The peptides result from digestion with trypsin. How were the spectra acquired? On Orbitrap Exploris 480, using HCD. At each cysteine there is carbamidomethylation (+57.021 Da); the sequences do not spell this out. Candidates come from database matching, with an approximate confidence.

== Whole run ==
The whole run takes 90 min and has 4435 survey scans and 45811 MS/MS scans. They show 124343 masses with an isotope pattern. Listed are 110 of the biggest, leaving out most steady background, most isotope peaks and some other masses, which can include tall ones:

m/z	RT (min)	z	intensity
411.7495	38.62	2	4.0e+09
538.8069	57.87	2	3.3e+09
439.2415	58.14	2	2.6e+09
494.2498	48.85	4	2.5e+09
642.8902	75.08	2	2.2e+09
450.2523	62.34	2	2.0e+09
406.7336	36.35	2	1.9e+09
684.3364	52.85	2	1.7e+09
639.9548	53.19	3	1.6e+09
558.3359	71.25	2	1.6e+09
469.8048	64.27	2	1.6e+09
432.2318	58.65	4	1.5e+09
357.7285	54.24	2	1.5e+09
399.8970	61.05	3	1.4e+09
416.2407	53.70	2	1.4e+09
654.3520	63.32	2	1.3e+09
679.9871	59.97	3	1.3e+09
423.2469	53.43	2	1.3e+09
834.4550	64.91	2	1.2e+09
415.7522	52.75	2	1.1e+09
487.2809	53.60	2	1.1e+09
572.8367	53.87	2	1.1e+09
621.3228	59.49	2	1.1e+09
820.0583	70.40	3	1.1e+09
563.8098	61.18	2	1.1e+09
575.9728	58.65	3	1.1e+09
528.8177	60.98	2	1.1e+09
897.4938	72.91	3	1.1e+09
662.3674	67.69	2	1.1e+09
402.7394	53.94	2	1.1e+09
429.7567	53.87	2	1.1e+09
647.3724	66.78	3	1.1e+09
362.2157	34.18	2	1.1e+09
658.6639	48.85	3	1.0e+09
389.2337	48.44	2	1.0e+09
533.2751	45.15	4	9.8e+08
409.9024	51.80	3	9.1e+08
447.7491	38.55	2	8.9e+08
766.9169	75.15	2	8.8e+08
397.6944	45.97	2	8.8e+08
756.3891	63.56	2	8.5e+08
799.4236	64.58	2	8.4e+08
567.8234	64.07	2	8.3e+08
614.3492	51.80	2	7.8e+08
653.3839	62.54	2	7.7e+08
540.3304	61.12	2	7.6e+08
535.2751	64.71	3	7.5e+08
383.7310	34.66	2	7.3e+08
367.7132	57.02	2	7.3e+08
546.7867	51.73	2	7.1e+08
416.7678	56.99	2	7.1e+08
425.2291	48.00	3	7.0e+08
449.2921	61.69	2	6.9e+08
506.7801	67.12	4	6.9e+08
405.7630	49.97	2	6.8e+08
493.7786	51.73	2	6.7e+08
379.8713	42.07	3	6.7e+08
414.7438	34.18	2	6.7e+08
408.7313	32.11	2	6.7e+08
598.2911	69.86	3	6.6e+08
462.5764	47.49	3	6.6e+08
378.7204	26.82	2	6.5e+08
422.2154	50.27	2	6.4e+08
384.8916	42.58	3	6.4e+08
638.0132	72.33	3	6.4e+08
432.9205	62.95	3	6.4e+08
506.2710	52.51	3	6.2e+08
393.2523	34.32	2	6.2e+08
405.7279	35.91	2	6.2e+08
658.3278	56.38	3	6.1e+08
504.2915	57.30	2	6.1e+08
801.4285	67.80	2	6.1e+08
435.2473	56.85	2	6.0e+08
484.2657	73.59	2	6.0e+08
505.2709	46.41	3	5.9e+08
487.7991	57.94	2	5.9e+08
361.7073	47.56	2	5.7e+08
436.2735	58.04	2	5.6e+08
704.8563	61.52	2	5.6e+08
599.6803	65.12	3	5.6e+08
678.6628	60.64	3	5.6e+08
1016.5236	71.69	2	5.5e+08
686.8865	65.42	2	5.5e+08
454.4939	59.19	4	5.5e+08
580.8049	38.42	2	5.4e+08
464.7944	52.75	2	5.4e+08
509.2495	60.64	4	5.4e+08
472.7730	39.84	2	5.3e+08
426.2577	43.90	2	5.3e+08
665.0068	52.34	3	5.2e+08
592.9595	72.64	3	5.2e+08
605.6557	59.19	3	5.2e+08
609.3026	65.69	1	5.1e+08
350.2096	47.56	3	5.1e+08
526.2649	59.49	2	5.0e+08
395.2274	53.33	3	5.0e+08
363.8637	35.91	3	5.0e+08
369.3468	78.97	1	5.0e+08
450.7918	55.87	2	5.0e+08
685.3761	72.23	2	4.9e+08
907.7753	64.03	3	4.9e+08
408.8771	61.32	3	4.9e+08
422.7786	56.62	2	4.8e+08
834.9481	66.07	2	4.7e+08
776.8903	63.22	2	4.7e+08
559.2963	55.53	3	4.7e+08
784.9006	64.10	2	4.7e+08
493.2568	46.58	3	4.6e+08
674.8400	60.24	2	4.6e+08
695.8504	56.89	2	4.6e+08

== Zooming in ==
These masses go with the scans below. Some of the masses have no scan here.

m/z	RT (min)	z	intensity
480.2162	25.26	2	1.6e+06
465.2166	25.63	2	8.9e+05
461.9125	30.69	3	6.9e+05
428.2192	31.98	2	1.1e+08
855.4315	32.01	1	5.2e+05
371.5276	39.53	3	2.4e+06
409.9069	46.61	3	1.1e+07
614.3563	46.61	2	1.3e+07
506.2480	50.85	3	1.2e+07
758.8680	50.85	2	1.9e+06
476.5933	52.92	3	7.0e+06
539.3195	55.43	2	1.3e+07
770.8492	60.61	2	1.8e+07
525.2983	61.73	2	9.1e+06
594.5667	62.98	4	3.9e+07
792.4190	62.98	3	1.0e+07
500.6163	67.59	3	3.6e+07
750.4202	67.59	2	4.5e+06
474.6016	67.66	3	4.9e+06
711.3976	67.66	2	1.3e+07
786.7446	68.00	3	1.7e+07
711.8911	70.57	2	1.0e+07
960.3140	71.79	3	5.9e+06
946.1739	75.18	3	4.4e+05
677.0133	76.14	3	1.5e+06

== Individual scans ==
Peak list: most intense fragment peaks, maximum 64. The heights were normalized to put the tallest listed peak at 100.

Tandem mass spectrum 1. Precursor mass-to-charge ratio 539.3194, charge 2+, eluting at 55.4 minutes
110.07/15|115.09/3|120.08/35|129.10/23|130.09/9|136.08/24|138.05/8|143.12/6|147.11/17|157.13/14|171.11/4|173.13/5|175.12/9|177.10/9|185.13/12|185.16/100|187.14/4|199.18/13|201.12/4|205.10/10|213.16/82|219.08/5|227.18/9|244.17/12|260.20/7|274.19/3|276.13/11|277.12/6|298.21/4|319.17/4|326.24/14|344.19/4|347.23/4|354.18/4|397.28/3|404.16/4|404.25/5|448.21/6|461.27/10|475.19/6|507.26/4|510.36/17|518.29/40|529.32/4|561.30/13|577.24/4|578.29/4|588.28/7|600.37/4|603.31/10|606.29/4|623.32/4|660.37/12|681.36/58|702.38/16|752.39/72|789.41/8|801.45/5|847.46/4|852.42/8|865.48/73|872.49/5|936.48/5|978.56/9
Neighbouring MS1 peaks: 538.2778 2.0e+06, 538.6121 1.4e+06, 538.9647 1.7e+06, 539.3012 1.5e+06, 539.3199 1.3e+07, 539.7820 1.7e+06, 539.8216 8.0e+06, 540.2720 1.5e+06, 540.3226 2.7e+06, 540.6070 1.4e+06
Proposed sequence: VLLAYGGGSIK
Confidence in the match: 0.99
Peak assignments: 129.10 y(1)-H2O+, 130.09 y(1)-NH3+, 136.08 imm. Y, 147.11 y(1)+, 157.13 internal-LA-CO, 173.13 internal-SI-CO, 185.13 internal-LA, 185.16 a(2)+, 199.18 internal-LL-CO, 201.12 internal-SI, 213.16 b(2)+, 227.18 internal-LL, 260.20 y(2)+, 298.21 internal-LLA, 326.24 b(3)+, 347.23 y(3)+, 397.28 b(4)+, 404.25 y(4)+, 461.27 y(5)+, 518.29 y(6)+, 681.36 y(7)+, 752.39 y(8)+, 847.46 y(9)-H2O+, 865.48 y(9)+, 978.56 y(10)+
Probable second peptide in the scan: AAFEVLESGR, 2+, precursor 539.78. Ions: 175.12 y(1)+, 319.17 y(3)+, 448.21 y(4)+, 561.30 y(5)+, 660.37 y(6)+, 789.41 y(7)+, 936.48 y(8)+

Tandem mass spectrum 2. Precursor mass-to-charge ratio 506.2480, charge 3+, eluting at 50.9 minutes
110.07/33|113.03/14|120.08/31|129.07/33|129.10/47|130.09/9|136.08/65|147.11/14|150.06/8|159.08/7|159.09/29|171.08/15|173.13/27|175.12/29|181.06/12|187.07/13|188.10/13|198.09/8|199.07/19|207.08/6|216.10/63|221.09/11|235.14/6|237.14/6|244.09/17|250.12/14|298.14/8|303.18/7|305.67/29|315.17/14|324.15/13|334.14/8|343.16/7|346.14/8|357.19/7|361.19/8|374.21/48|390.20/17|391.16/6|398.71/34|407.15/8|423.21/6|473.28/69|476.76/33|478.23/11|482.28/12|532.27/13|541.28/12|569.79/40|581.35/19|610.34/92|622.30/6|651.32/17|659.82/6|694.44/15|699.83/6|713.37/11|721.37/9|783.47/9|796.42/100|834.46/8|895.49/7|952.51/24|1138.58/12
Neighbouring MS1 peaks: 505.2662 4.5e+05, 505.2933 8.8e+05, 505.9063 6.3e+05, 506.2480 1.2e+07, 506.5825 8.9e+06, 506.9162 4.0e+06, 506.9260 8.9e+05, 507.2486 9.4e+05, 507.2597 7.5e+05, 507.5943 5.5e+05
Proposed sequence: TNYGEGVWHVAQR
Confidence in the match: 0.99
Peak assignments: 110.07 imm. H, 136.08 imm. Y, 159.08 internal-GE-CO, 159.09 imm. W, 175.12 y(1)+, 187.07 internal-GE, 188.10 a(2)+, 198.09 b(2)-H2O+, 199.07 b(2)-NH3+, 216.10 b(2)+, 221.09 internal-YG, 237.14 internal-HV, 244.09 internal-GEG, 303.18 y(2)+, 305.67 y(5)++, 324.15 internal-WH, 343.16 internal-GEGV, 357.19 y(3)-NH3+, 374.21 y(3)+, 390.20 y(6)-NH3++, 398.71 y(6)++, 407.15 internal-YGEG, 423.21 internal-VWH, 473.28 y(4)+, 476.76 y(8)++, 532.27 y(9)-H2O++, 541.28 y(9)++, 569.79 y(10)++, 610.34 y(5)+, 651.32 y(11)++, 699.83 y(12)-NH3++, 796.42 y(6)+, 895.49 y(7)+, 952.51 y(8)+, 1138.58 y(10)+

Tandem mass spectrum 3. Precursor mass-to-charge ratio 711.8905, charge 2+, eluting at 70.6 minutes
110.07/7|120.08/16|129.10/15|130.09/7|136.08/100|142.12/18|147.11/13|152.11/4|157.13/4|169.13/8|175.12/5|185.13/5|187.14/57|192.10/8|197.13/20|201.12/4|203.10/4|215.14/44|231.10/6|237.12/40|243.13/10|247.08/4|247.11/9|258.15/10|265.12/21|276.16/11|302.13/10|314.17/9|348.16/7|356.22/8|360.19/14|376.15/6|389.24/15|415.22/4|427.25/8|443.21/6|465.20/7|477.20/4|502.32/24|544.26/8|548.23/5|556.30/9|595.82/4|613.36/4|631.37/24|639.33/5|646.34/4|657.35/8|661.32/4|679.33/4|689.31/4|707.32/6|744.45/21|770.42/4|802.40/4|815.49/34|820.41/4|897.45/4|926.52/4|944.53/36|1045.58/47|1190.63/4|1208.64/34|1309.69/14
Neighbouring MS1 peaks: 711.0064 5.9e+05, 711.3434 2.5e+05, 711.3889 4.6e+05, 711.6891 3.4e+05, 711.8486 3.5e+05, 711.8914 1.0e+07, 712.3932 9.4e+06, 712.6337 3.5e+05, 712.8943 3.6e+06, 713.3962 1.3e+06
Proposed sequence: LTYTEAIEILQ[+0.9840]K
Confidence in the match: 0.99
Peak assignments: 129.10 y(1)-H2O+, 130.09 y(1)-NH3+, 136.08 imm. Y, 147.11 y(1)+, 157.13 internal-AI-CO, 185.13 internal-AI, 187.14 a(2)+, 197.13 b(2)-H2O+, 203.10 internal-TE-CO, 215.14 b(2)+, 231.10 internal-TE, 237.12 internal-TY-CO, 243.13 internal-IE, 247.11 internal-TY-H2O, 258.15 y(2)-H2O+, 265.12 internal-TY, 276.16 y(2)+, 302.13 internal-TEA, 314.17 internal-EAI, 356.22 internal-IEI, 360.19 b(3)-H2O+, 389.24 y(3)+, 415.22 internal-TEAI, 427.25 internal-AIEI, 443.21 internal-EAIE, 465.20 internal-YTEA, 502.32 y(4)+, 595.82 y(10)-H2O++, 613.36 y(5)-H2O+, 631.37 y(5)+, 646.34 y(11)-H2O++, 661.32 b(6)-H2O+, 679.33 b(6)+, 744.45 y(6)+, 815.49 y(7)+, 926.52 y(8)-H2O+, 944.53 y(8)+, 1045.58 y(9)+, 1190.63 y(10)-H2O+, 1208.64 y(10)+, 1309.69 y(11)+

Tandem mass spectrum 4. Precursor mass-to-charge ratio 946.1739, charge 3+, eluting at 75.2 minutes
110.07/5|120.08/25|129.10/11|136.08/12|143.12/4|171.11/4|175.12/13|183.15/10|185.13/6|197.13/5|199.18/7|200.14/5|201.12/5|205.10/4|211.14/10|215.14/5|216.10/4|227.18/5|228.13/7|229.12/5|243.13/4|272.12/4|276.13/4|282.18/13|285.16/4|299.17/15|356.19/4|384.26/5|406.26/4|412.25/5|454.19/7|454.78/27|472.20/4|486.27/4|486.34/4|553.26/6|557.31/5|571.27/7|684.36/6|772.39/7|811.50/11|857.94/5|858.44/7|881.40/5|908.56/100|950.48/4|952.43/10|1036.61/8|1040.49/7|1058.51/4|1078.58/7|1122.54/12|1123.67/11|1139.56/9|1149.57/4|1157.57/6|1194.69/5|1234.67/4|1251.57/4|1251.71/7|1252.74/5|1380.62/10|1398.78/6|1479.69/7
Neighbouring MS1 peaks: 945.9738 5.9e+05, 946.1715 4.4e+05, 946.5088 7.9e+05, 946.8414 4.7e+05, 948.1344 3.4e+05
Proposed sequence: EAGVDVIDTASVPLAFGASQPPVELVVR
Confidence in the match: 0.99
Peak assignments: 120.08 imm. F, 175.12 y(1)+, 183.15 internal-PL-CO, 185.13 internal-LA, 197.13 internal-VP, 201.12 internal-ID-CO, 205.10 internal-FG, 211.14 internal-PL, 215.14 internal-EL-CO, 216.10 internal-SQ, 228.13 internal-AGV, 229.12 internal-ID, 243.13 internal-EL, 272.12 internal-GVD, 276.13 internal-AFG, 282.18 internal-PLA, 406.26 y(7)++, 454.19 b(5)-H2O+, 454.78 y(8)++, 472.20 b(5)+, 486.27 internal-PLAFG, 486.34 y(4)+, 553.26 b(6)-H2O+, 557.31 internal-PLAFGA, 571.27 b(6)+, 684.36 b(7)+, 811.50 y(7)+, 908.56 y(8)+, 1036.61 y(9)+, 1040.49 b(11)-H2O+, 1058.51 b(11)+, 1139.56 b(12)-H2O+, 1157.57 b(12)+, 1194.69 y(11)+, 1234.67 y(12)-NH3+, 1251.71 y(12)+, 1398.78 y(13)+

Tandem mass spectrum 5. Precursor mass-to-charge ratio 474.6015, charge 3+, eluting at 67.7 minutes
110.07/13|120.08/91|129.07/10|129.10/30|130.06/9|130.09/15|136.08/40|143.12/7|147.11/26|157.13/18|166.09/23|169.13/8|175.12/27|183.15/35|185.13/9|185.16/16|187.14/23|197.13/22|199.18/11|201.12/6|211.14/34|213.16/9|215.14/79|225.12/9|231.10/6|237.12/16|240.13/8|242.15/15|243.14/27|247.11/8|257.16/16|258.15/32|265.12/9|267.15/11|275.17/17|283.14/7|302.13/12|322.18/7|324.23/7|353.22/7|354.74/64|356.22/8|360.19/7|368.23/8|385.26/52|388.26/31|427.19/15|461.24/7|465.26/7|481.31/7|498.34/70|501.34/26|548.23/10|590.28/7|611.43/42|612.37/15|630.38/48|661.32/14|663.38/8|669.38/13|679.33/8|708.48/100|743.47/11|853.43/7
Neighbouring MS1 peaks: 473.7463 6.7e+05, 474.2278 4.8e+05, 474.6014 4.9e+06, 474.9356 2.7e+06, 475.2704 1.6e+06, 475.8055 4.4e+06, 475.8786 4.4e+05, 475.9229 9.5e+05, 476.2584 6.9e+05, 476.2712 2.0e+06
Relative to scan 3, the neutral mass is about 0.98 Da lighter. Shared peaks include scan 3's b(2)+, b(6)+ and y(1)+. Moved by the same mass: scan 3's y(2)+ to 275.17, y(3)+ to 388.26, y(4)+ to 501.34, y(5)+ to 630.38, y(6)+ to 743.47.
Proposed sequence: LTYTEAIEILQK
Confidence in the match: 0.99
Peak assignments: 129.10 y(1)-H2O+, 130.09 y(1)-NH3+, 136.08 imm. Y, 147.11 y(1)+, 187.14 a(2)+, 197.13 b(2)-H2O+, 215.14 b(2)+, 257.16 y(2)-H2O+, 258.15 y(2)-NH3+, 275.17 y(2)+, 302.13 internal-TEA, 356.22 internal-IEI, 360.19 b(3)-H2O+, 388.26 y(3)+, 461.24 b(4)-H2O+, 501.34 y(4)+, 590.28 b(5)-H2O+, 612.37 y(5)-H2O+, 630.38 y(5)+, 661.32 b(6)-H2O+, 679.33 b(6)+, 743.47 y(6)+

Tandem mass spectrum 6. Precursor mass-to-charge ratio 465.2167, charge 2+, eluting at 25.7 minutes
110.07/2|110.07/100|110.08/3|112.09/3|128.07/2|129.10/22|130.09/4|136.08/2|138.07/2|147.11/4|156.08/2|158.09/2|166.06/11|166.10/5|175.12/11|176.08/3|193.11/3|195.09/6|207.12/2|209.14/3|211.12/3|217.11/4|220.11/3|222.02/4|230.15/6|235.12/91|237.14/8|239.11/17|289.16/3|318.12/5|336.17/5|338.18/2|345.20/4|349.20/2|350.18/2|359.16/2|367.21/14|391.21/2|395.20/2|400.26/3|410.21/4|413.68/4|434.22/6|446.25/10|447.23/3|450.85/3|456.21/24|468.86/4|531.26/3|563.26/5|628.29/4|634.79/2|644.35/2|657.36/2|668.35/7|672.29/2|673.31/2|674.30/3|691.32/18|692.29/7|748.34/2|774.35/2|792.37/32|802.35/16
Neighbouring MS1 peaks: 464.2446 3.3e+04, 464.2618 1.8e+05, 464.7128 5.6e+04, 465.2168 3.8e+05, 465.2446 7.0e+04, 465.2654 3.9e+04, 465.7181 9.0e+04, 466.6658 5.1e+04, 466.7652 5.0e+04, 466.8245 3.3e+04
Proposed sequence: HTQEVCR
Confidence in the match: 0.99
Peak assignments: 110.07 imm. H, 112.09 imm. R-NH3, 158.09 y(1)-NH3+, 175.12 y(1)+, 211.12 a(2)+, 239.11 b(2)+, 318.12 y(2)-NH3+, 359.16 internal-TQE, 434.22 y(3)+, 456.21 precursor-H2O++, 563.26 y(4)+, 673.31 y(5)-H2O+, 674.30 y(5)-NH3+, 691.32 y(5)+, 774.35 y(6)-H2O+, 792.37 y(6)+

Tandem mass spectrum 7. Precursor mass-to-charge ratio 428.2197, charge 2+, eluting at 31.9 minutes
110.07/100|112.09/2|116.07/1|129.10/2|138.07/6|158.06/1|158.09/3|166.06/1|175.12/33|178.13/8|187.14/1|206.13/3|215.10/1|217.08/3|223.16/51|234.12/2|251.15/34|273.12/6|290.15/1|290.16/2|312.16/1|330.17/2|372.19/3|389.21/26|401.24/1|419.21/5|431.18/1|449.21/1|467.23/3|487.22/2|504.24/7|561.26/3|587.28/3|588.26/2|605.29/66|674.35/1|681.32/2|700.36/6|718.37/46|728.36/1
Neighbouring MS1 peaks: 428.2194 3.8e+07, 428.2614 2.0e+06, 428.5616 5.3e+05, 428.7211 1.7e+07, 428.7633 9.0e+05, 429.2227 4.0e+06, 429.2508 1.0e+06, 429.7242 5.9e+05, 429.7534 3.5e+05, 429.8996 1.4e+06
Proposed sequence: HLTDVDR
Confidence in the match: 0.99
Peak assignments: 110.07 imm. H, 112.09 imm. R-NH3, 158.09 y(1)-NH3+, 175.12 y(1)+, 215.10 internal-DV, 217.08 internal-TD, 223.16 a(2)+, 251.15 b(2)+, 273.12 y(2)-NH3+, 290.15 y(2)+, 312.16 internal-LTD-H2O, 330.17 internal-LTD, 372.19 y(3)-NH3+, 389.21 y(3)+, 419.21 precursor-H2O++, 431.18 internal-TDVD, 449.21 b(4)-H2O+, 467.23 b(4)+, 487.22 y(4)-NH3+, 504.24 y(4)+, 587.28 y(5)-H2O+, 588.26 y(5)-NH3+, 605.29 y(5)+, 681.32 b(6)+, 700.36 y(6)-H2O+, 718.37 y(6)+

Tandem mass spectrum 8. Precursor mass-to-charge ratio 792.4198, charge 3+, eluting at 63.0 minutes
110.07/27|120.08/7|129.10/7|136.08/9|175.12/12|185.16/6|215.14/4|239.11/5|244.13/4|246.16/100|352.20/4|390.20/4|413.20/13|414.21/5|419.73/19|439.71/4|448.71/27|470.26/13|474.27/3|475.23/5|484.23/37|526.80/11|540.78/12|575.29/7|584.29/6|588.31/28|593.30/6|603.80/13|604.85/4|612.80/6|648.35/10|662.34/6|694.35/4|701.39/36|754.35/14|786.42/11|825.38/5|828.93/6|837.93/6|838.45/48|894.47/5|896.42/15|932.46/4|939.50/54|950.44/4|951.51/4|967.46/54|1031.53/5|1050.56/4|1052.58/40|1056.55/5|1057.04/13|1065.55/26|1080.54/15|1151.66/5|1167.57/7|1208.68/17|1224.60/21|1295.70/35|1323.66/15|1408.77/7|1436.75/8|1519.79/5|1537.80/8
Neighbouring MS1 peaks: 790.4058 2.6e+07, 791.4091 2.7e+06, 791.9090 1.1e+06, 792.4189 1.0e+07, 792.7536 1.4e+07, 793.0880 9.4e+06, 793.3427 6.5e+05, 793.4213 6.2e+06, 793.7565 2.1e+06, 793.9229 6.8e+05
Proposed sequence: QERPQDAAAISGVLTHINLDAR
Confidence in the match: 0.99
Peak assignments: 110.07 imm. H, 175.12 y(1)+, 215.14 internal-LT, 239.11 internal-TH, 244.13 internal-SGV, 246.16 y(2)+, 352.20 internal-LTH, 413.20 b(7)++, 414.21 b(3)+, 419.73 y(7)++, 439.71 b(8)-H2O++, 448.71 b(8)++, 470.26 y(8)++, 474.27 y(4)+, 475.23 b(9)-H2O++, 484.23 b(9)++, 526.80 y(9)++, 540.78 b(10)++, 575.29 b(11)-H2O++, 584.29 b(11)++, 588.31 y(5)+, 603.80 b(12)-H2O++, 612.80 b(12)++, 648.35 y(12)++, 662.34 b(13)++, 701.39 y(6)+, 754.35 b(6)+, 786.42 precursor-H2O+++, 825.38 b(7)+, 828.93 b(16)-H2O++, 837.93 b(16)++, 838.45 y(7)+, 894.47 b(17)++, 896.42 b(8)+, 939.50 y(8)+, 950.44 b(9)-NH3+, 967.46 b(9)+, 1050.56 y(20)-H2O++, 1052.58 y(9)+, 1056.55 b(20)-H2O++, 1057.04 b(20)-NH3++, 1065.55 b(20)++, 1080.54 b(10)+, 1151.66 y(10)+, 1167.57 b(11)+, 1208.68 y(11)+, 1224.60 b(12)+, 1295.70 y(12)+, 1323.66 b(13)+, 1436.75 b(14)+, 1519.79 b(15)-H2O+, 1537.80 b(15)+

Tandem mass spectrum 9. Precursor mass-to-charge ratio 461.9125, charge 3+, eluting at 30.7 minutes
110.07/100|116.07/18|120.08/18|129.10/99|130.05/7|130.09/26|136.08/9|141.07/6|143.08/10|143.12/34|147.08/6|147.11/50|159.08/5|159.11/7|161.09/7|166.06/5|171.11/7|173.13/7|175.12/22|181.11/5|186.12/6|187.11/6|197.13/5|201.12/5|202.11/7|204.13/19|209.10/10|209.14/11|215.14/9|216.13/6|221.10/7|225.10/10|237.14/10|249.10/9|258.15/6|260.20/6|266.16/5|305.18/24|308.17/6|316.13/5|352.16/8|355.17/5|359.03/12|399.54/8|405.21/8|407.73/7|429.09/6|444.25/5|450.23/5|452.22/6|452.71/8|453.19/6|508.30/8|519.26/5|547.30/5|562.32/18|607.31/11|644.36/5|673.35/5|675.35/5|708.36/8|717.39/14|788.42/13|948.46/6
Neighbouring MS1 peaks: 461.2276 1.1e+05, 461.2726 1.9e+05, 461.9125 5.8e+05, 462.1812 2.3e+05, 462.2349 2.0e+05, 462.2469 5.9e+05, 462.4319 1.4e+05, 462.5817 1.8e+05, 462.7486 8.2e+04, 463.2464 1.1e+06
Proposed sequence: GLHKEEQGSITGK
Confidence in the match: 0.99
Peak assignments: 110.07 imm. H, 129.10 y(1)-H2O+, 130.09 y(1)-NH3+, 143.12 a(2)+, 147.11 y(1)+, 171.11 b(2)+, 186.12 y(2)-H2O+, 187.11 y(2)-NH3+, 201.12 y(4)-NH3++, 204.13 y(2)+, 258.15 internal-GSI, 305.18 y(3)+, 308.17 b(3)+, 405.21 y(11)+++, 547.30 b(5)-H2O+, 562.32 y(6)+, 607.31 y(11)++, 673.35 y(7)-NH3+, 948.46 y(9)+

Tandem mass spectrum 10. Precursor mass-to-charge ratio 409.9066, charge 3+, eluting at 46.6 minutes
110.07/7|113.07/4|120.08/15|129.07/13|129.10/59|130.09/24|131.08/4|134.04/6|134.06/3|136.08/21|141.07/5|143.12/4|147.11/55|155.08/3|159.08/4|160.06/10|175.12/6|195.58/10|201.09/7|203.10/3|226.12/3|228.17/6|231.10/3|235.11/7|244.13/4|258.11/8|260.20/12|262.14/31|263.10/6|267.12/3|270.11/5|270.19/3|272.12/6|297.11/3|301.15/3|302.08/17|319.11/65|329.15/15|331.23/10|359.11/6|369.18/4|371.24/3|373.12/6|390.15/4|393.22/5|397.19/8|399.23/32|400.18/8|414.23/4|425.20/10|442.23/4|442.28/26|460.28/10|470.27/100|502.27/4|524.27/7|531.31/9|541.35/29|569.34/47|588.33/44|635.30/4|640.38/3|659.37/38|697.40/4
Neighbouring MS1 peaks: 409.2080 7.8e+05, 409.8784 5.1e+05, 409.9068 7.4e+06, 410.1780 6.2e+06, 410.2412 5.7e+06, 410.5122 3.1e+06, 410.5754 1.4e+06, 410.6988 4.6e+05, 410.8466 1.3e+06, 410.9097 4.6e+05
Proposed sequence: RIEAVAGAEALK
Confidence in the match: 0.99
Peak assignments: 129.07 internal-AG, 129.10 y(1)-H2O+, 130.09 y(1)-NH3+, 147.11 y(1)+, 201.09 internal-EA, 258.11 internal-GAE, 260.20 y(2)+, 270.19 b(2)+, 272.12 internal-AEA, 329.15 internal-AGAE, 331.23 y(3)+, 371.24 a(3)+, 399.23 b(3)+, 442.28 a(4)+, 460.28 y(4)+, 470.27 b(4)+, 531.31 y(5)+, 541.35 a(5)+, 569.34 b(5)+, 588.33 y(6)+, 640.38 b(6)+, 659.37 y(7)+, 697.40 b(7)+

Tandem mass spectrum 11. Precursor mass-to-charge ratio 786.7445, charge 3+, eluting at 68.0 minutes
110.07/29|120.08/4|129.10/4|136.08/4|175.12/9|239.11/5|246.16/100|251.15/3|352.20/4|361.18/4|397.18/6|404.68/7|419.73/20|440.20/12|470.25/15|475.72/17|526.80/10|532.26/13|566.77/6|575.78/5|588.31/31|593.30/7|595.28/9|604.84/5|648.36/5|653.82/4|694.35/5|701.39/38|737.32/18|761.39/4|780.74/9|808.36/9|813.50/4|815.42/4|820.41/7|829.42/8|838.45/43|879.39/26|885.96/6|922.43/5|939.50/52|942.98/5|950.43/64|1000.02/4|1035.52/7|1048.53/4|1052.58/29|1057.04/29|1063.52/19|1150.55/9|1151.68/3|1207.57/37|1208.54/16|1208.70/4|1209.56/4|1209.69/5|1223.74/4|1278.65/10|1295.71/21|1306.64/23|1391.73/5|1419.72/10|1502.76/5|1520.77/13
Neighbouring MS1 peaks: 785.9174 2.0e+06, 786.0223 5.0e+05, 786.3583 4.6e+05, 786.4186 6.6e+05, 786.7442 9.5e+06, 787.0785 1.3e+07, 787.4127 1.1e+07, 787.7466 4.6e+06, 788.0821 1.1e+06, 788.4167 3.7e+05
Against scan 8, this peptide measures about 17.03 Da lighter. The peaks in common include that scan's y(7)+, y(7)++, y(8)+, y(8)++, y(9)+, y(9)++, y(12)+ and y(12)++. Shifted by that mass, divided by the ion's charge: scan 8's b(3)+ to 397.18, b(6)+ to 737.32, b(7)+ to 808.36, b(7)++ to 404.68, b(8)+ to 879.39.
Proposed sequence: [-17.0265]-QERPQDAAAISGVLTHINLDAR
Confidence in the match: 0.99
Peak assignments: 110.07 imm. H, 175.12 y(1)+, 239.11 internal-TH, 246.16 y(2)+, 251.15 internal-HI, 352.20 internal-LTH, 361.18 y(3)+, 397.18 b(3)+, 404.68 b(7)++, 419.73 y(7)++, 440.20 b(8)++, 470.25 y(8)++, 475.72 b(9)++, 526.80 y(9)++, 532.26 b(10)++, 566.77 b(11)-H2O++, 575.78 b(11)++, 588.31 y(5)+, 595.28 b(12)-H2O++, 604.84 y(11)++, 648.36 y(12)++, 653.82 b(13)++, 701.39 y(6)+, 737.32 b(6)+, 780.74 precursor-H2O+++, 808.36 b(7)+, 820.41 b(16)-H2O++, 829.42 b(16)++, 838.45 y(7)+, 879.39 b(8)+, 885.96 b(17)++, 922.43 a(9)+, 939.50 y(8)+, 942.98 b(18)++, 950.43 b(9)+, 1035.52 a(10)+, 1048.53 b(20)-NH3++, 1052.58 y(9)+, 1057.04 b(20)++, 1063.52 b(10)+, 1150.55 b(11)+, 1207.57 b(12)+, 1278.65 a(13)+, 1295.71 y(12)+, 1306.64 b(13)+, 1391.73 a(14)+, 1419.72 b(14)+, 1502.76 b(15)-H2O+, 1520.77 b(15)+

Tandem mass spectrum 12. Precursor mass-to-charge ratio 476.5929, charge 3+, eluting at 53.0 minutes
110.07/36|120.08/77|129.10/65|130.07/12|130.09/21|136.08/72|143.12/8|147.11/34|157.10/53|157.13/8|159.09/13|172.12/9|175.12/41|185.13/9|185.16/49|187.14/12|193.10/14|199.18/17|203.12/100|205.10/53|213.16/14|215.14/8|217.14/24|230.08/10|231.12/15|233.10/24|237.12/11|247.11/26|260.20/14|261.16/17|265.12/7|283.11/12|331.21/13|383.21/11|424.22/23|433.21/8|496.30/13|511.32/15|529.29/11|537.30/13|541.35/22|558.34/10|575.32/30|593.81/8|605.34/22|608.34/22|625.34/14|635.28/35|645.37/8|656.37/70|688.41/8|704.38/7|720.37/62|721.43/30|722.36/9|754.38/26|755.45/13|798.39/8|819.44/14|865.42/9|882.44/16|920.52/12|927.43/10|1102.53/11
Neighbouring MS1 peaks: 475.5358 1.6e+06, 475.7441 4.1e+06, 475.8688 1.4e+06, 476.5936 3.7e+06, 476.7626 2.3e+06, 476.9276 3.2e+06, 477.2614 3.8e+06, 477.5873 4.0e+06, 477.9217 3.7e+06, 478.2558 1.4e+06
Proposed sequence: VILGYQEELAHR
Confidence in the match: 0.99
Peak assignments: 110.07 imm. H, 136.08 imm. Y, 175.12 y(1)+, 185.16 a(2)+, 213.16 b(2)+, 383.21 y(3)+, 433.21 y(7)-NH3++, 496.30 y(4)+, 625.34 y(5)+, 656.37 b(6)-H2O+, 754.38 y(6)+, 865.42 y(7)-NH3+, 882.44 y(7)+, 1102.53 y(9)+

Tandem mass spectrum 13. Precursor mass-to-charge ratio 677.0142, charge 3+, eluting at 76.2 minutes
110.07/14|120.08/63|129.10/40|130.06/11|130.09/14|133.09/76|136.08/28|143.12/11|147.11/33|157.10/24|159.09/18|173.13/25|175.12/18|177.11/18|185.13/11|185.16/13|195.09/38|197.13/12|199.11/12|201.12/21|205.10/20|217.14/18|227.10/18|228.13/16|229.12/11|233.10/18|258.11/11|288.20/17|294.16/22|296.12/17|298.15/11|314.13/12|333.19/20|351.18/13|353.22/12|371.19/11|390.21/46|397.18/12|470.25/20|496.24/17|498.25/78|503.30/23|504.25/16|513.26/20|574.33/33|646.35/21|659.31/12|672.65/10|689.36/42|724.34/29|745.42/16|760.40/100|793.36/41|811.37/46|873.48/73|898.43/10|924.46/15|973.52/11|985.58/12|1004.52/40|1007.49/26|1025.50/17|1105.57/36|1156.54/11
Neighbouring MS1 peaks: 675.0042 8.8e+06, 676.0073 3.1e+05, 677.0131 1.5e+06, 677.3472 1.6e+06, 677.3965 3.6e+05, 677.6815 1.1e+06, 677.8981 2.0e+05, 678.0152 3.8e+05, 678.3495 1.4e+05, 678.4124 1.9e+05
Proposed sequence: GHVGFPESITMIADALGWK
Confidence in the match: 0.99
Peak assignments: 110.07 imm. H, 120.08 imm. F, 129.10 y(1)-H2O+, 130.09 y(1)-NH3+, 147.11 y(1)+, 157.10 internal-VG, 159.09 imm. W, 173.13 internal-SI-CO, 185.13 internal-IA, 195.09 b(2)+, 199.11 internal-PE-CO, 201.12 internal-SI, 205.10 internal-TM-CO, 227.10 internal-PE, 233.10 internal-TM, 258.11 internal-ADA, 294.16 b(3)+, 296.12 internal-PES-H2O, 298.15 b(6)++, 314.13 internal-PES, 333.19 y(2)+, 351.18 b(4)+, 371.19 internal-IADA, 390.21 y(3)+, 397.18 b(8)-H2O++, 470.25 a(5)+, 498.25 b(5)+, 503.30 y(4)+, 504.25 b(10)-H2O++, 513.26 b(10)++, 574.33 y(5)+, 659.31 internal-PESITM, 689.36 y(6)+, 724.34 b(7)+, 760.40 y(7)+, 793.36 b(8)-H2O+, 811.37 b(8)+, 873.48 y(8)+, 924.46 b(9)+, 1004.52 y(9)+, 1007.49 b(10)-H2O+, 1025.50 b(10)+, 1105.57 y(10)+, 1156.54 b(11)+

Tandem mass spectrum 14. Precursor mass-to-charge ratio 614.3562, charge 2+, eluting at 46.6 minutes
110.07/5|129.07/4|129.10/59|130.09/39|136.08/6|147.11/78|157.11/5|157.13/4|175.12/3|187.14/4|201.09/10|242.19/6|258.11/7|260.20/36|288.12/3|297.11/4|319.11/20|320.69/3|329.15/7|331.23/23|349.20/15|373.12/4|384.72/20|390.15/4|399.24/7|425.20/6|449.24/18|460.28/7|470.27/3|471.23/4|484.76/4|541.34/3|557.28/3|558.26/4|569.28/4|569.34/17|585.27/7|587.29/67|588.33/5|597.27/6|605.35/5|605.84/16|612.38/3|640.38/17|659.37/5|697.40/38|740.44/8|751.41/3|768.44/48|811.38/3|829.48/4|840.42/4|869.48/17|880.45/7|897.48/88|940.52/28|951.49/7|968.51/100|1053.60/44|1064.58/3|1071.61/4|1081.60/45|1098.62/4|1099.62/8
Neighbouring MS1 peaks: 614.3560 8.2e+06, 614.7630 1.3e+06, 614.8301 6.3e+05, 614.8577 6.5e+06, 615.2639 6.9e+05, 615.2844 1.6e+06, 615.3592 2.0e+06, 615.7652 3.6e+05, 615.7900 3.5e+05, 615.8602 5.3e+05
The same neutral mass as scan 10, at another charge and at about the same time. Shared peaks include scan 10's b(6)+, b(7)+, y(1)+, y(2)+, y(3)+, y(4)+, y(6)+ and y(7)+.
Proposed sequence: RIEAVAGAEALK
Confidence in the match: 0.99
Peak assignments: 129.07 internal-AG, 129.10 y(1)-H2O+, 130.09 y(1)-NH3+, 147.11 y(1)+, 201.09 internal-EA, 242.19 y(2)-H2O+, 258.11 internal-GAE, 260.20 y(2)+, 320.69 b(6)++, 329.15 internal-AGAE, 331.23 y(3)+, 349.20 b(7)++, 384.72 b(8)++, 399.24 b(3)+, 449.24 b(9)++, 460.28 y(4)+, 470.27 b(4)+, 484.76 b(10)++, 541.34 a(5)+, 569.34 b(5)+, 588.33 y(6)+, 605.35 precursor-H2O++, 605.84 precursor-NH3++, 612.38 a(6)+, 640.38 b(6)+, 659.37 y(7)+, 697.40 b(7)+, 740.44 a(8)+, 751.41 b(8)-NH3+, 768.44 b(8)+, 829.48 y(9)+, 869.48 a(9)+, 880.45 b(9)-NH3+, 897.48 b(9)+, 940.52 a(10)+, 951.49 b(10)-NH3+, 968.51 b(10)+, 1053.60 a(11)+, 1064.58 b(11)-NH3+, 1071.61 y(11)+, 1081.60 b(11)+

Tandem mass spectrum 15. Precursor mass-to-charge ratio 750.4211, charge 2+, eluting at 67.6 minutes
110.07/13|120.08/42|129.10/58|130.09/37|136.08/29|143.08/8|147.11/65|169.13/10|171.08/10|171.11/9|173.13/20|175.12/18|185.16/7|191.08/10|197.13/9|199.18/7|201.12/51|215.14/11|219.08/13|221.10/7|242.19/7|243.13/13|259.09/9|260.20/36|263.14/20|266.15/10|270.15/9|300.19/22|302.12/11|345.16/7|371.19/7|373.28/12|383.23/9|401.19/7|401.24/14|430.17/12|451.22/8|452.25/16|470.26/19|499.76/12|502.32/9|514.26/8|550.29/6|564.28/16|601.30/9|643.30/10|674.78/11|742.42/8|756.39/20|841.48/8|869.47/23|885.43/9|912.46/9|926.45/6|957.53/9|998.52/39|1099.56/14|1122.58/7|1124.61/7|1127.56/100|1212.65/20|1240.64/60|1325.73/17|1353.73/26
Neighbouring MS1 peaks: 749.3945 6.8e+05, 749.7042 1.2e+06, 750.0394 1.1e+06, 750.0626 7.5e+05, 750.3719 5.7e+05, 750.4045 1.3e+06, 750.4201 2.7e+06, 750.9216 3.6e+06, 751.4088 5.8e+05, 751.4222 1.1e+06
Proposed sequence: IERDELLEELLK
Confidence in the match: 0.99
Peak assignments: 129.10 y(1)-H2O+, 130.09 y(1)-NH3+, 147.11 y(1)+, 215.14 a(2)+, 242.19 y(2)-H2O+, 243.13 b(2)+, 259.09 internal-EE, 260.20 y(2)+, 373.28 y(3)+, 499.76 b(8)++, 502.32 y(4)+, 514.26 b(4)+, 564.28 b(9)++, 643.30 b(5)+, 756.39 b(6)+, 841.48 a(7)+, 869.47 b(7)+, 998.52 b(8)+, 1099.56 a(9)+, 1127.56 b(9)+, 1212.65 a(10)+, 1240.64 b(10)+, 1325.73 a(11)+, 1353.73 b(11)+

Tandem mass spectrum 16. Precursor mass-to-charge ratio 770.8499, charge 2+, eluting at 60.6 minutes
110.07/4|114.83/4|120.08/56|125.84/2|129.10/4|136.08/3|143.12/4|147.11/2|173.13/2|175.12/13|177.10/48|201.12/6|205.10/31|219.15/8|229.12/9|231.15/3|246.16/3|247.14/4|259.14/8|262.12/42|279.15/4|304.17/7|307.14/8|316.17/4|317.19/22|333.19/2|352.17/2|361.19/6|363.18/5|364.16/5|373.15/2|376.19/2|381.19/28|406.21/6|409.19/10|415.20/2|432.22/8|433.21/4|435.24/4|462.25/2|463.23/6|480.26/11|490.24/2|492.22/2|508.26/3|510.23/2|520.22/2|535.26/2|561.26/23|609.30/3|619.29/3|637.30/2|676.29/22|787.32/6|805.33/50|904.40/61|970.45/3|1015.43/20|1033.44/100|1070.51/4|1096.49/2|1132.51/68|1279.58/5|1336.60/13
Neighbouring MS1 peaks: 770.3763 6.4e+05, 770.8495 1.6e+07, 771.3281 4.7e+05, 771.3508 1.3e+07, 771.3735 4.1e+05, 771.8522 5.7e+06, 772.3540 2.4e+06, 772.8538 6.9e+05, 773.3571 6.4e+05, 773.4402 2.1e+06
Proposed sequence: GFGFVEVEDEDAAR
Confidence in the match: 0.99
Peak assignments: 120.08 imm. F, 175.12 y(1)+, 177.10 a(2)+, 201.12 internal-VE-CO, 205.10 b(2)+, 219.15 internal-FV-CO, 229.12 internal-VE, 246.16 y(2)+, 247.14 internal-FV, 262.12 b(3)+, 304.17 internal-GFV, 317.19 y(3)+, 352.17 internal-FGF, 376.19 internal-FVE, 381.19 a(4)+, 409.19 b(4)+, 415.20 y(4)-NH3+, 432.22 y(4)+, 433.21 internal-GFVE, 480.26 a(5)+, 490.24 b(5)-H2O+, 508.26 b(5)+, 561.26 y(5)+, 609.30 a(6)+, 619.29 b(6)-H2O+, 637.30 b(6)+, 676.29 y(6)+, 787.32 y(7)-H2O+, 805.33 y(7)+, 904.40 y(8)+, 1015.43 y(9)-H2O+, 1033.44 y(9)+, 1132.51 y(10)+, 1279.58 y(11)+, 1336.60 y(12)+

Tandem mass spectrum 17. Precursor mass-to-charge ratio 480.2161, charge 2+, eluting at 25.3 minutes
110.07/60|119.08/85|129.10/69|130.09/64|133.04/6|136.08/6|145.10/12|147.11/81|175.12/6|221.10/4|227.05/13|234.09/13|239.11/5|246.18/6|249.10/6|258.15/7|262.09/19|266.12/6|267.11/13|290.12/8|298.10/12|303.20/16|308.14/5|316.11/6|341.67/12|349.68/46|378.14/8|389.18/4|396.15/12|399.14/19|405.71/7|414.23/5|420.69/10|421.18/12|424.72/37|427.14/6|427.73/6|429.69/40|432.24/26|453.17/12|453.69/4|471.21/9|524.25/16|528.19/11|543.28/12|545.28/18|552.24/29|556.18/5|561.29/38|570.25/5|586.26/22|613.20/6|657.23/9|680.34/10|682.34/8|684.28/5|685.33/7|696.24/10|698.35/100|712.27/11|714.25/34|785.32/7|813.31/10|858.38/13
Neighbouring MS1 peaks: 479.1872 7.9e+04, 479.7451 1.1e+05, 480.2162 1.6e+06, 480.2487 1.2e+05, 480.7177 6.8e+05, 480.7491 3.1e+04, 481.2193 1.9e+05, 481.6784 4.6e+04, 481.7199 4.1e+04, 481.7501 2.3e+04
Proposed sequence: TCHEEGVK
Confidence in the match: 0.99
Peak assignments: 110.07 imm. H, 129.10 y(1)-H2O+, 130.09 y(1)-NH3+, 133.04 imm. C(cam), 147.11 y(1)+, 234.09 a(2)+, 239.11 internal-HE-CO, 246.18 y(2)+, 249.10 internal-HE-H2O, 262.09 b(2)+, 267.11 internal-HE, 298.10 internal-CH, 303.20 y(3)+, 316.11 internal-EEG, 349.68 y(6)++, 378.14 internal-HEE-H2O, 396.15 internal-HEE, 399.14 b(3)+, 414.23 y(4)-H2O+, 420.69 y(7)-H2O++, 421.18 y(7)-NH3++, 427.14 internal-CHE, 429.69 y(7)++, 432.24 y(4)+, 453.17 internal-HEEG, 471.21 precursor-H2O++, 528.19 b(4)+, 543.28 y(5)-H2O+, 556.18 internal-CHEE, 561.29 y(5)+, 657.23 b(5)+, 680.34 y(6)-H2O+, 696.24 b(6)-H2O+, 698.35 y(6)+, 714.25 b(6)+, 785.32 a(7)+, 813.31 b(7)+, 858.38 y(7)+

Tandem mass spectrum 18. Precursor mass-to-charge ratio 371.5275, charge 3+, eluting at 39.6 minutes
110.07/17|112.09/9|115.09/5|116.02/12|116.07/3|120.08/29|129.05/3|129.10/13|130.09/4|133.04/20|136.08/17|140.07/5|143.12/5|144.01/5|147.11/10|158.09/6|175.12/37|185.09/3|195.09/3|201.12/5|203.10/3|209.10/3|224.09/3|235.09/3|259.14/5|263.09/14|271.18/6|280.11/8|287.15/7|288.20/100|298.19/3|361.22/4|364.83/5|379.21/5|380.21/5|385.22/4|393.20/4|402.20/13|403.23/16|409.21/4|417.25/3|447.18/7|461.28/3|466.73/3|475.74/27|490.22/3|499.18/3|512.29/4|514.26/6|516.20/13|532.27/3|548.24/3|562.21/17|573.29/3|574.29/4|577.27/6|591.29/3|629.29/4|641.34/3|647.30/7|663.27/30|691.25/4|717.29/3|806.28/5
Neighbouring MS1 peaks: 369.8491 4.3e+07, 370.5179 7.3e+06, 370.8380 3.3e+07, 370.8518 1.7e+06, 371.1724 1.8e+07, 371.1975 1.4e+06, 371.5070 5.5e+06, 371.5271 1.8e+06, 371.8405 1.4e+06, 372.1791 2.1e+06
Proposed sequence: TEAGLEHISR
Confidence in the match: 0.30
Peak assignments: 110.07 imm. H, 112.09 imm. R-NH3, 158.09 y(1)-NH3+, 175.12 y(1)+, 203.10 a(2)+, 512.29 y(4)+, 641.34 y(5)+

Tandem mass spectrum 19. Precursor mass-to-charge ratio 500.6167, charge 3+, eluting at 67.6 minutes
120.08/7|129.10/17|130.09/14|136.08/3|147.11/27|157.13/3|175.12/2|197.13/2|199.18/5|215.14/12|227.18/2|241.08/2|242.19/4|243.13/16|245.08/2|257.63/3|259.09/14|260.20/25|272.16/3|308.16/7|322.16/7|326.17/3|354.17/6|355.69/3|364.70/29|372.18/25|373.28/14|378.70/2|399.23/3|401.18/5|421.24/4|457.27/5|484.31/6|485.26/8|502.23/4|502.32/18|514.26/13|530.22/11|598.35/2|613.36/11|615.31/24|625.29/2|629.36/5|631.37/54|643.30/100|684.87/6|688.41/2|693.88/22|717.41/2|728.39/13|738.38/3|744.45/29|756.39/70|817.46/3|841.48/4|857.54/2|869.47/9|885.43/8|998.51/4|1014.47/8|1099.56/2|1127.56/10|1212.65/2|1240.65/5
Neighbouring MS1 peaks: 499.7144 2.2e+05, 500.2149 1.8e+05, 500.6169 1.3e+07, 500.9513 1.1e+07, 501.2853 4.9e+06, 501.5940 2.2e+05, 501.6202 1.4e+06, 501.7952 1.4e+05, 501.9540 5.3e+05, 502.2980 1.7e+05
The same neutral mass as scan 15, in a different charge state and at about the same time. Shared peaks include that scan's b(7)+, b(8)+, b(9)+, b(10)+, y(1)+, y(2)+, y(3)+ and y(4)+.
Proposed sequence: IERDELLEELLK
Confidence in the match: 0.99
Peak assignments: 129.10 y(1)-H2O+, 130.09 y(1)-NH3+, 147.11 y(1)+, 199.18 internal-LL-CO, 215.14 a(2)+, 227.18 internal-LL, 241.08 internal-EE-H2O, 242.19 y(2)-H2O+, 243.13 b(2)+, 245.08 internal-DE, 257.63 b(4)++, 259.09 internal-EE, 260.20 y(2)+, 322.16 b(5)++, 354.17 internal-LEE-H2O, 372.18 internal-LEE, 373.28 y(3)+, 378.70 b(6)++, 399.23 b(3)+, 401.18 internal-ERD, 484.31 y(4)-H2O+, 485.26 internal-ELLE, 502.32 y(4)+, 514.26 b(4)+, 530.22 internal-ERDE, 613.36 y(5)-H2O+, 615.31 a(5)+, 625.29 b(5)-H2O+, 629.36 y(10)++, 631.37 y(5)+, 643.30 b(5)+, 684.87 y(11)-H2O++, 693.88 y(11)++, 728.39 a(6)+, 738.38 b(6)-H2O+, 744.45 y(6)+, 756.39 b(6)+, 841.48 a(7)+, 857.54 y(7)+, 869.47 b(7)+, 998.51 b(8)+, 1099.56 a(9)+, 1127.56 b(9)+, 1212.65 a(10)+, 1240.65 b(10)+

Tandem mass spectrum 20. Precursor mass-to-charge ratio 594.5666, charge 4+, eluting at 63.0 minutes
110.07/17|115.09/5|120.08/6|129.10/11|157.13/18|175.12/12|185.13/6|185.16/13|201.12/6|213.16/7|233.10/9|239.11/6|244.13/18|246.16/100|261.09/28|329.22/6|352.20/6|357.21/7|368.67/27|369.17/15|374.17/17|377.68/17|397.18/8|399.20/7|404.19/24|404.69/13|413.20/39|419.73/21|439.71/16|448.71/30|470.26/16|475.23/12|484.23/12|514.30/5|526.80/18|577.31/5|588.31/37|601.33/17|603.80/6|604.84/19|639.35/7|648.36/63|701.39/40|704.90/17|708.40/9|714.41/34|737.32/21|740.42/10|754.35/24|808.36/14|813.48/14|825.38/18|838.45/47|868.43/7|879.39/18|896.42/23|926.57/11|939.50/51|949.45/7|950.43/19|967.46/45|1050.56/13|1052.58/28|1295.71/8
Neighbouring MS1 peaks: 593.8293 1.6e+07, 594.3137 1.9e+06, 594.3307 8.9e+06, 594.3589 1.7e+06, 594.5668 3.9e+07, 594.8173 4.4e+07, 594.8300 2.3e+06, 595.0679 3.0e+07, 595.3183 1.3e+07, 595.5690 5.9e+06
The same neutral mass as scan 8, in a different charge state and at about the same time. The peaks in common include that scan's y(7)+, y(7)++, y(8)+, y(8)++, y(9)+, y(9)++, y(12)+ and y(12)++.
Proposed sequence: QERPQDAAAISGVLTHINLDAR
Confidence in the match: 0.99
Peak assignments: 110.07 imm. H, 157.13 internal-AI-CO, 175.12 y(1)+, 185.13 internal-AI, 185.16 internal-VL-CO, 201.12 internal-IS, 213.16 internal-VL, 239.11 internal-TH, 244.13 internal-SGV, 246.16 y(2)+, 352.20 internal-LTH, 357.21 internal-ISGV, 368.67 b(6)-H2O++, 369.17 b(6)-NH3++, 377.68 b(6)++, 397.18 b(3)-NH3+, 404.19 b(7)-H2O++, 404.69 b(7)-NH3++, 413.20 b(7)++, 419.73 y(7)++, 439.71 b(8)-H2O++, 448.71 b(8)++, 470.26 y(8)++, 475.23 b(9)-H2O++, 484.23 b(9)++, 526.80 y(9)++, 588.31 y(5)+, 603.80 b(12)-H2O++, 604.84 y(11)++, 639.35 y(12)-H2O++, 648.36 y(12)++, 701.39 y(6)+, 704.90 y(13)++, 737.32 b(6)-NH3+, 740.42 y(14)++, 754.35 b(6)+, 808.36 b(7)-NH3+, 825.38 b(7)+, 838.45 y(7)+, 868.43 a(8)+, 879.39 b(8)-NH3+, 896.42 b(8)+, 939.50 y(8)+, 949.45 b(9)-H2O+, 950.43 b(9)-NH3+, 967.46 b(9)+, 1052.58 y(9)+, 1295.71 y(12)+

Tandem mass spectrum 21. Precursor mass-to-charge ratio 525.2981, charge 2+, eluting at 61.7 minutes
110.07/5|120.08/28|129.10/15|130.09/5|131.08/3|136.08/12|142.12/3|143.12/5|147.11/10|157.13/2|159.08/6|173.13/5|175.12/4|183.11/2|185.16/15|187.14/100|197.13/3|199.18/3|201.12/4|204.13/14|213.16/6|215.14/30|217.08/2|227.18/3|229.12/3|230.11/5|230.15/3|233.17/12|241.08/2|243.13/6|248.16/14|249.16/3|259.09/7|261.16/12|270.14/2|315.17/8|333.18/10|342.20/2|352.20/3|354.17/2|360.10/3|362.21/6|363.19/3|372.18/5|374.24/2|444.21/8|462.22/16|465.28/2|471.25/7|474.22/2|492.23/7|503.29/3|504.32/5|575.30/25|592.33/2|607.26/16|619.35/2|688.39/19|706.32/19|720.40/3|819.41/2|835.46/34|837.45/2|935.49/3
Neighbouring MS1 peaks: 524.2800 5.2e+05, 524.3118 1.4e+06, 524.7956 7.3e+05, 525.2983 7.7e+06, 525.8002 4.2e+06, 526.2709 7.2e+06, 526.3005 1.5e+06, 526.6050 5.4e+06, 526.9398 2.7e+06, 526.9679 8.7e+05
Proposed sequence: TLFLIEEGK
Confidence in the match: 0.99
Peak assignments: 120.08 imm. F, 129.10 y(1)-H2O+, 130.09 y(1)-NH3+, 147.11 y(1)+, 187.14 a(2)+, 197.13 b(2)-H2O+, 199.18 internal-LI-CO, 204.13 y(2)+, 215.14 b(2)+, 227.18 internal-LI, 233.17 internal-LF-CO, 241.08 internal-EE-H2O, 243.13 internal-IE, 259.09 internal-EE, 261.16 internal-LF, 315.17 y(3)-H2O+, 333.18 y(3)+, 354.17 internal-IEE-H2O, 362.21 b(3)+, 372.18 internal-IEE, 374.24 internal-LFL, 444.21 y(4)-H2O+, 462.22 y(4)+, 503.29 internal-FLIE, 575.30 y(5)+, 688.39 y(6)+, 835.46 y(7)+

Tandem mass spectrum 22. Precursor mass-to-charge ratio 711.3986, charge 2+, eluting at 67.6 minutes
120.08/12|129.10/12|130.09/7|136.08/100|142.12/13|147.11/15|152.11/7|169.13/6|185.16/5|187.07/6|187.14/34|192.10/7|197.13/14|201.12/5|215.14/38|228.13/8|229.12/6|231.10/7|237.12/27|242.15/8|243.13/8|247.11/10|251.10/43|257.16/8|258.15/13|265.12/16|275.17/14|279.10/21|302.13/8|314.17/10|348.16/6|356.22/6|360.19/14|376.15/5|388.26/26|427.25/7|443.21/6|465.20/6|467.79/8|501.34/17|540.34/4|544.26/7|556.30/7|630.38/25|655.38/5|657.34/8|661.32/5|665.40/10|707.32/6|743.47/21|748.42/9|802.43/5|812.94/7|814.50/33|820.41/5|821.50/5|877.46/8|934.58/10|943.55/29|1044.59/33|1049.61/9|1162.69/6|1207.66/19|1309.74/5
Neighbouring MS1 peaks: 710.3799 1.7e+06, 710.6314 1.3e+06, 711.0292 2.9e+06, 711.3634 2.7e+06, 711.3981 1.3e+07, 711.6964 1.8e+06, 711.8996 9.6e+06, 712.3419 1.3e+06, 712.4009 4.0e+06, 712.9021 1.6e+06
The same neutral mass as scan 5, at another charge and at about the same time. Recurring here: that scan's b(2)+, y(1)+, y(2)+, y(3)+, y(4)+, y(5)+ and y(6)+.
Proposed sequence: LTYTEAIEILQK
Confidence in the match: 0.99
Peak assignments: 129.10 y(1)-H2O+, 130.09 y(1)-NH3+, 136.08 imm. Y, 147.11 y(1)+, 187.14 a(2)+, 197.13 b(2)-H2O+, 215.14 b(2)+, 231.10 internal-TE, 237.12 internal-TY-CO, 242.15 internal-LQ, 243.13 internal-IE, 247.11 internal-TY-H2O, 257.16 y(2)-H2O+, 258.15 y(2)-NH3+, 265.12 internal-TY, 275.17 y(2)+, 302.13 internal-TEA, 314.17 internal-EAI, 356.22 internal-IEI, 360.19 b(3)-H2O+, 388.26 y(3)+, 427.25 internal-AIEI, 443.21 internal-EAIE, 465.20 internal-YTEA, 501.34 y(4)+, 630.38 y(5)+, 661.32 b(6)-H2O+, 743.47 y(6)+, 814.50 y(7)+, 943.55 y(8)+, 1044.59 y(9)+, 1207.66 y(10)+

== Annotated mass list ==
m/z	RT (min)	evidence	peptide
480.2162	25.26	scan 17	TCHEEGVK
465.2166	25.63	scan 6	HTQEVCR
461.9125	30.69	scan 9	GLHKEEQGSITGK
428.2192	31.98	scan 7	HLTDVDR
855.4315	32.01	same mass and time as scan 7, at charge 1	HLTDVDR
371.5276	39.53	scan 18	TEAGLEHISR (only a guess)
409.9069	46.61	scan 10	RIEAVAGAEALK
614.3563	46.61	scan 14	RIEAVAGAEALK
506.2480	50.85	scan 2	TNYGEGVWHVAQR
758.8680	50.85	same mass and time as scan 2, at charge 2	TNYGEGVWHVAQR
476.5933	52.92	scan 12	VILGYQEELAHR
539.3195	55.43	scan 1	VLLAYGGGSIK
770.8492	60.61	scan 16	GFGFVEVEDEDAAR
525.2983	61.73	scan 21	TLFLIEEGK
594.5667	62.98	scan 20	QERPQDAAAISGVLTHINLDAR
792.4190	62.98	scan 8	QERPQDAAAISGVLTHINLDAR
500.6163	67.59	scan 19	IERDELLEELLK
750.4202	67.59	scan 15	IERDELLEELLK
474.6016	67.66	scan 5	LTYTEAIEILQK
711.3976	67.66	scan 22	LTYTEAIEILQK
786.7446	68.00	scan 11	[-17.0265]-QERPQDAAAISGVLTHINLDAR
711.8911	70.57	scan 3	LTYTEAIEILQ[+0.9840]K
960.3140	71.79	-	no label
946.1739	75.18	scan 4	EAGVDVIDTASVPLAFGASQPPVELVVR
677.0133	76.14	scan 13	GHVGFPESITMIADALGWK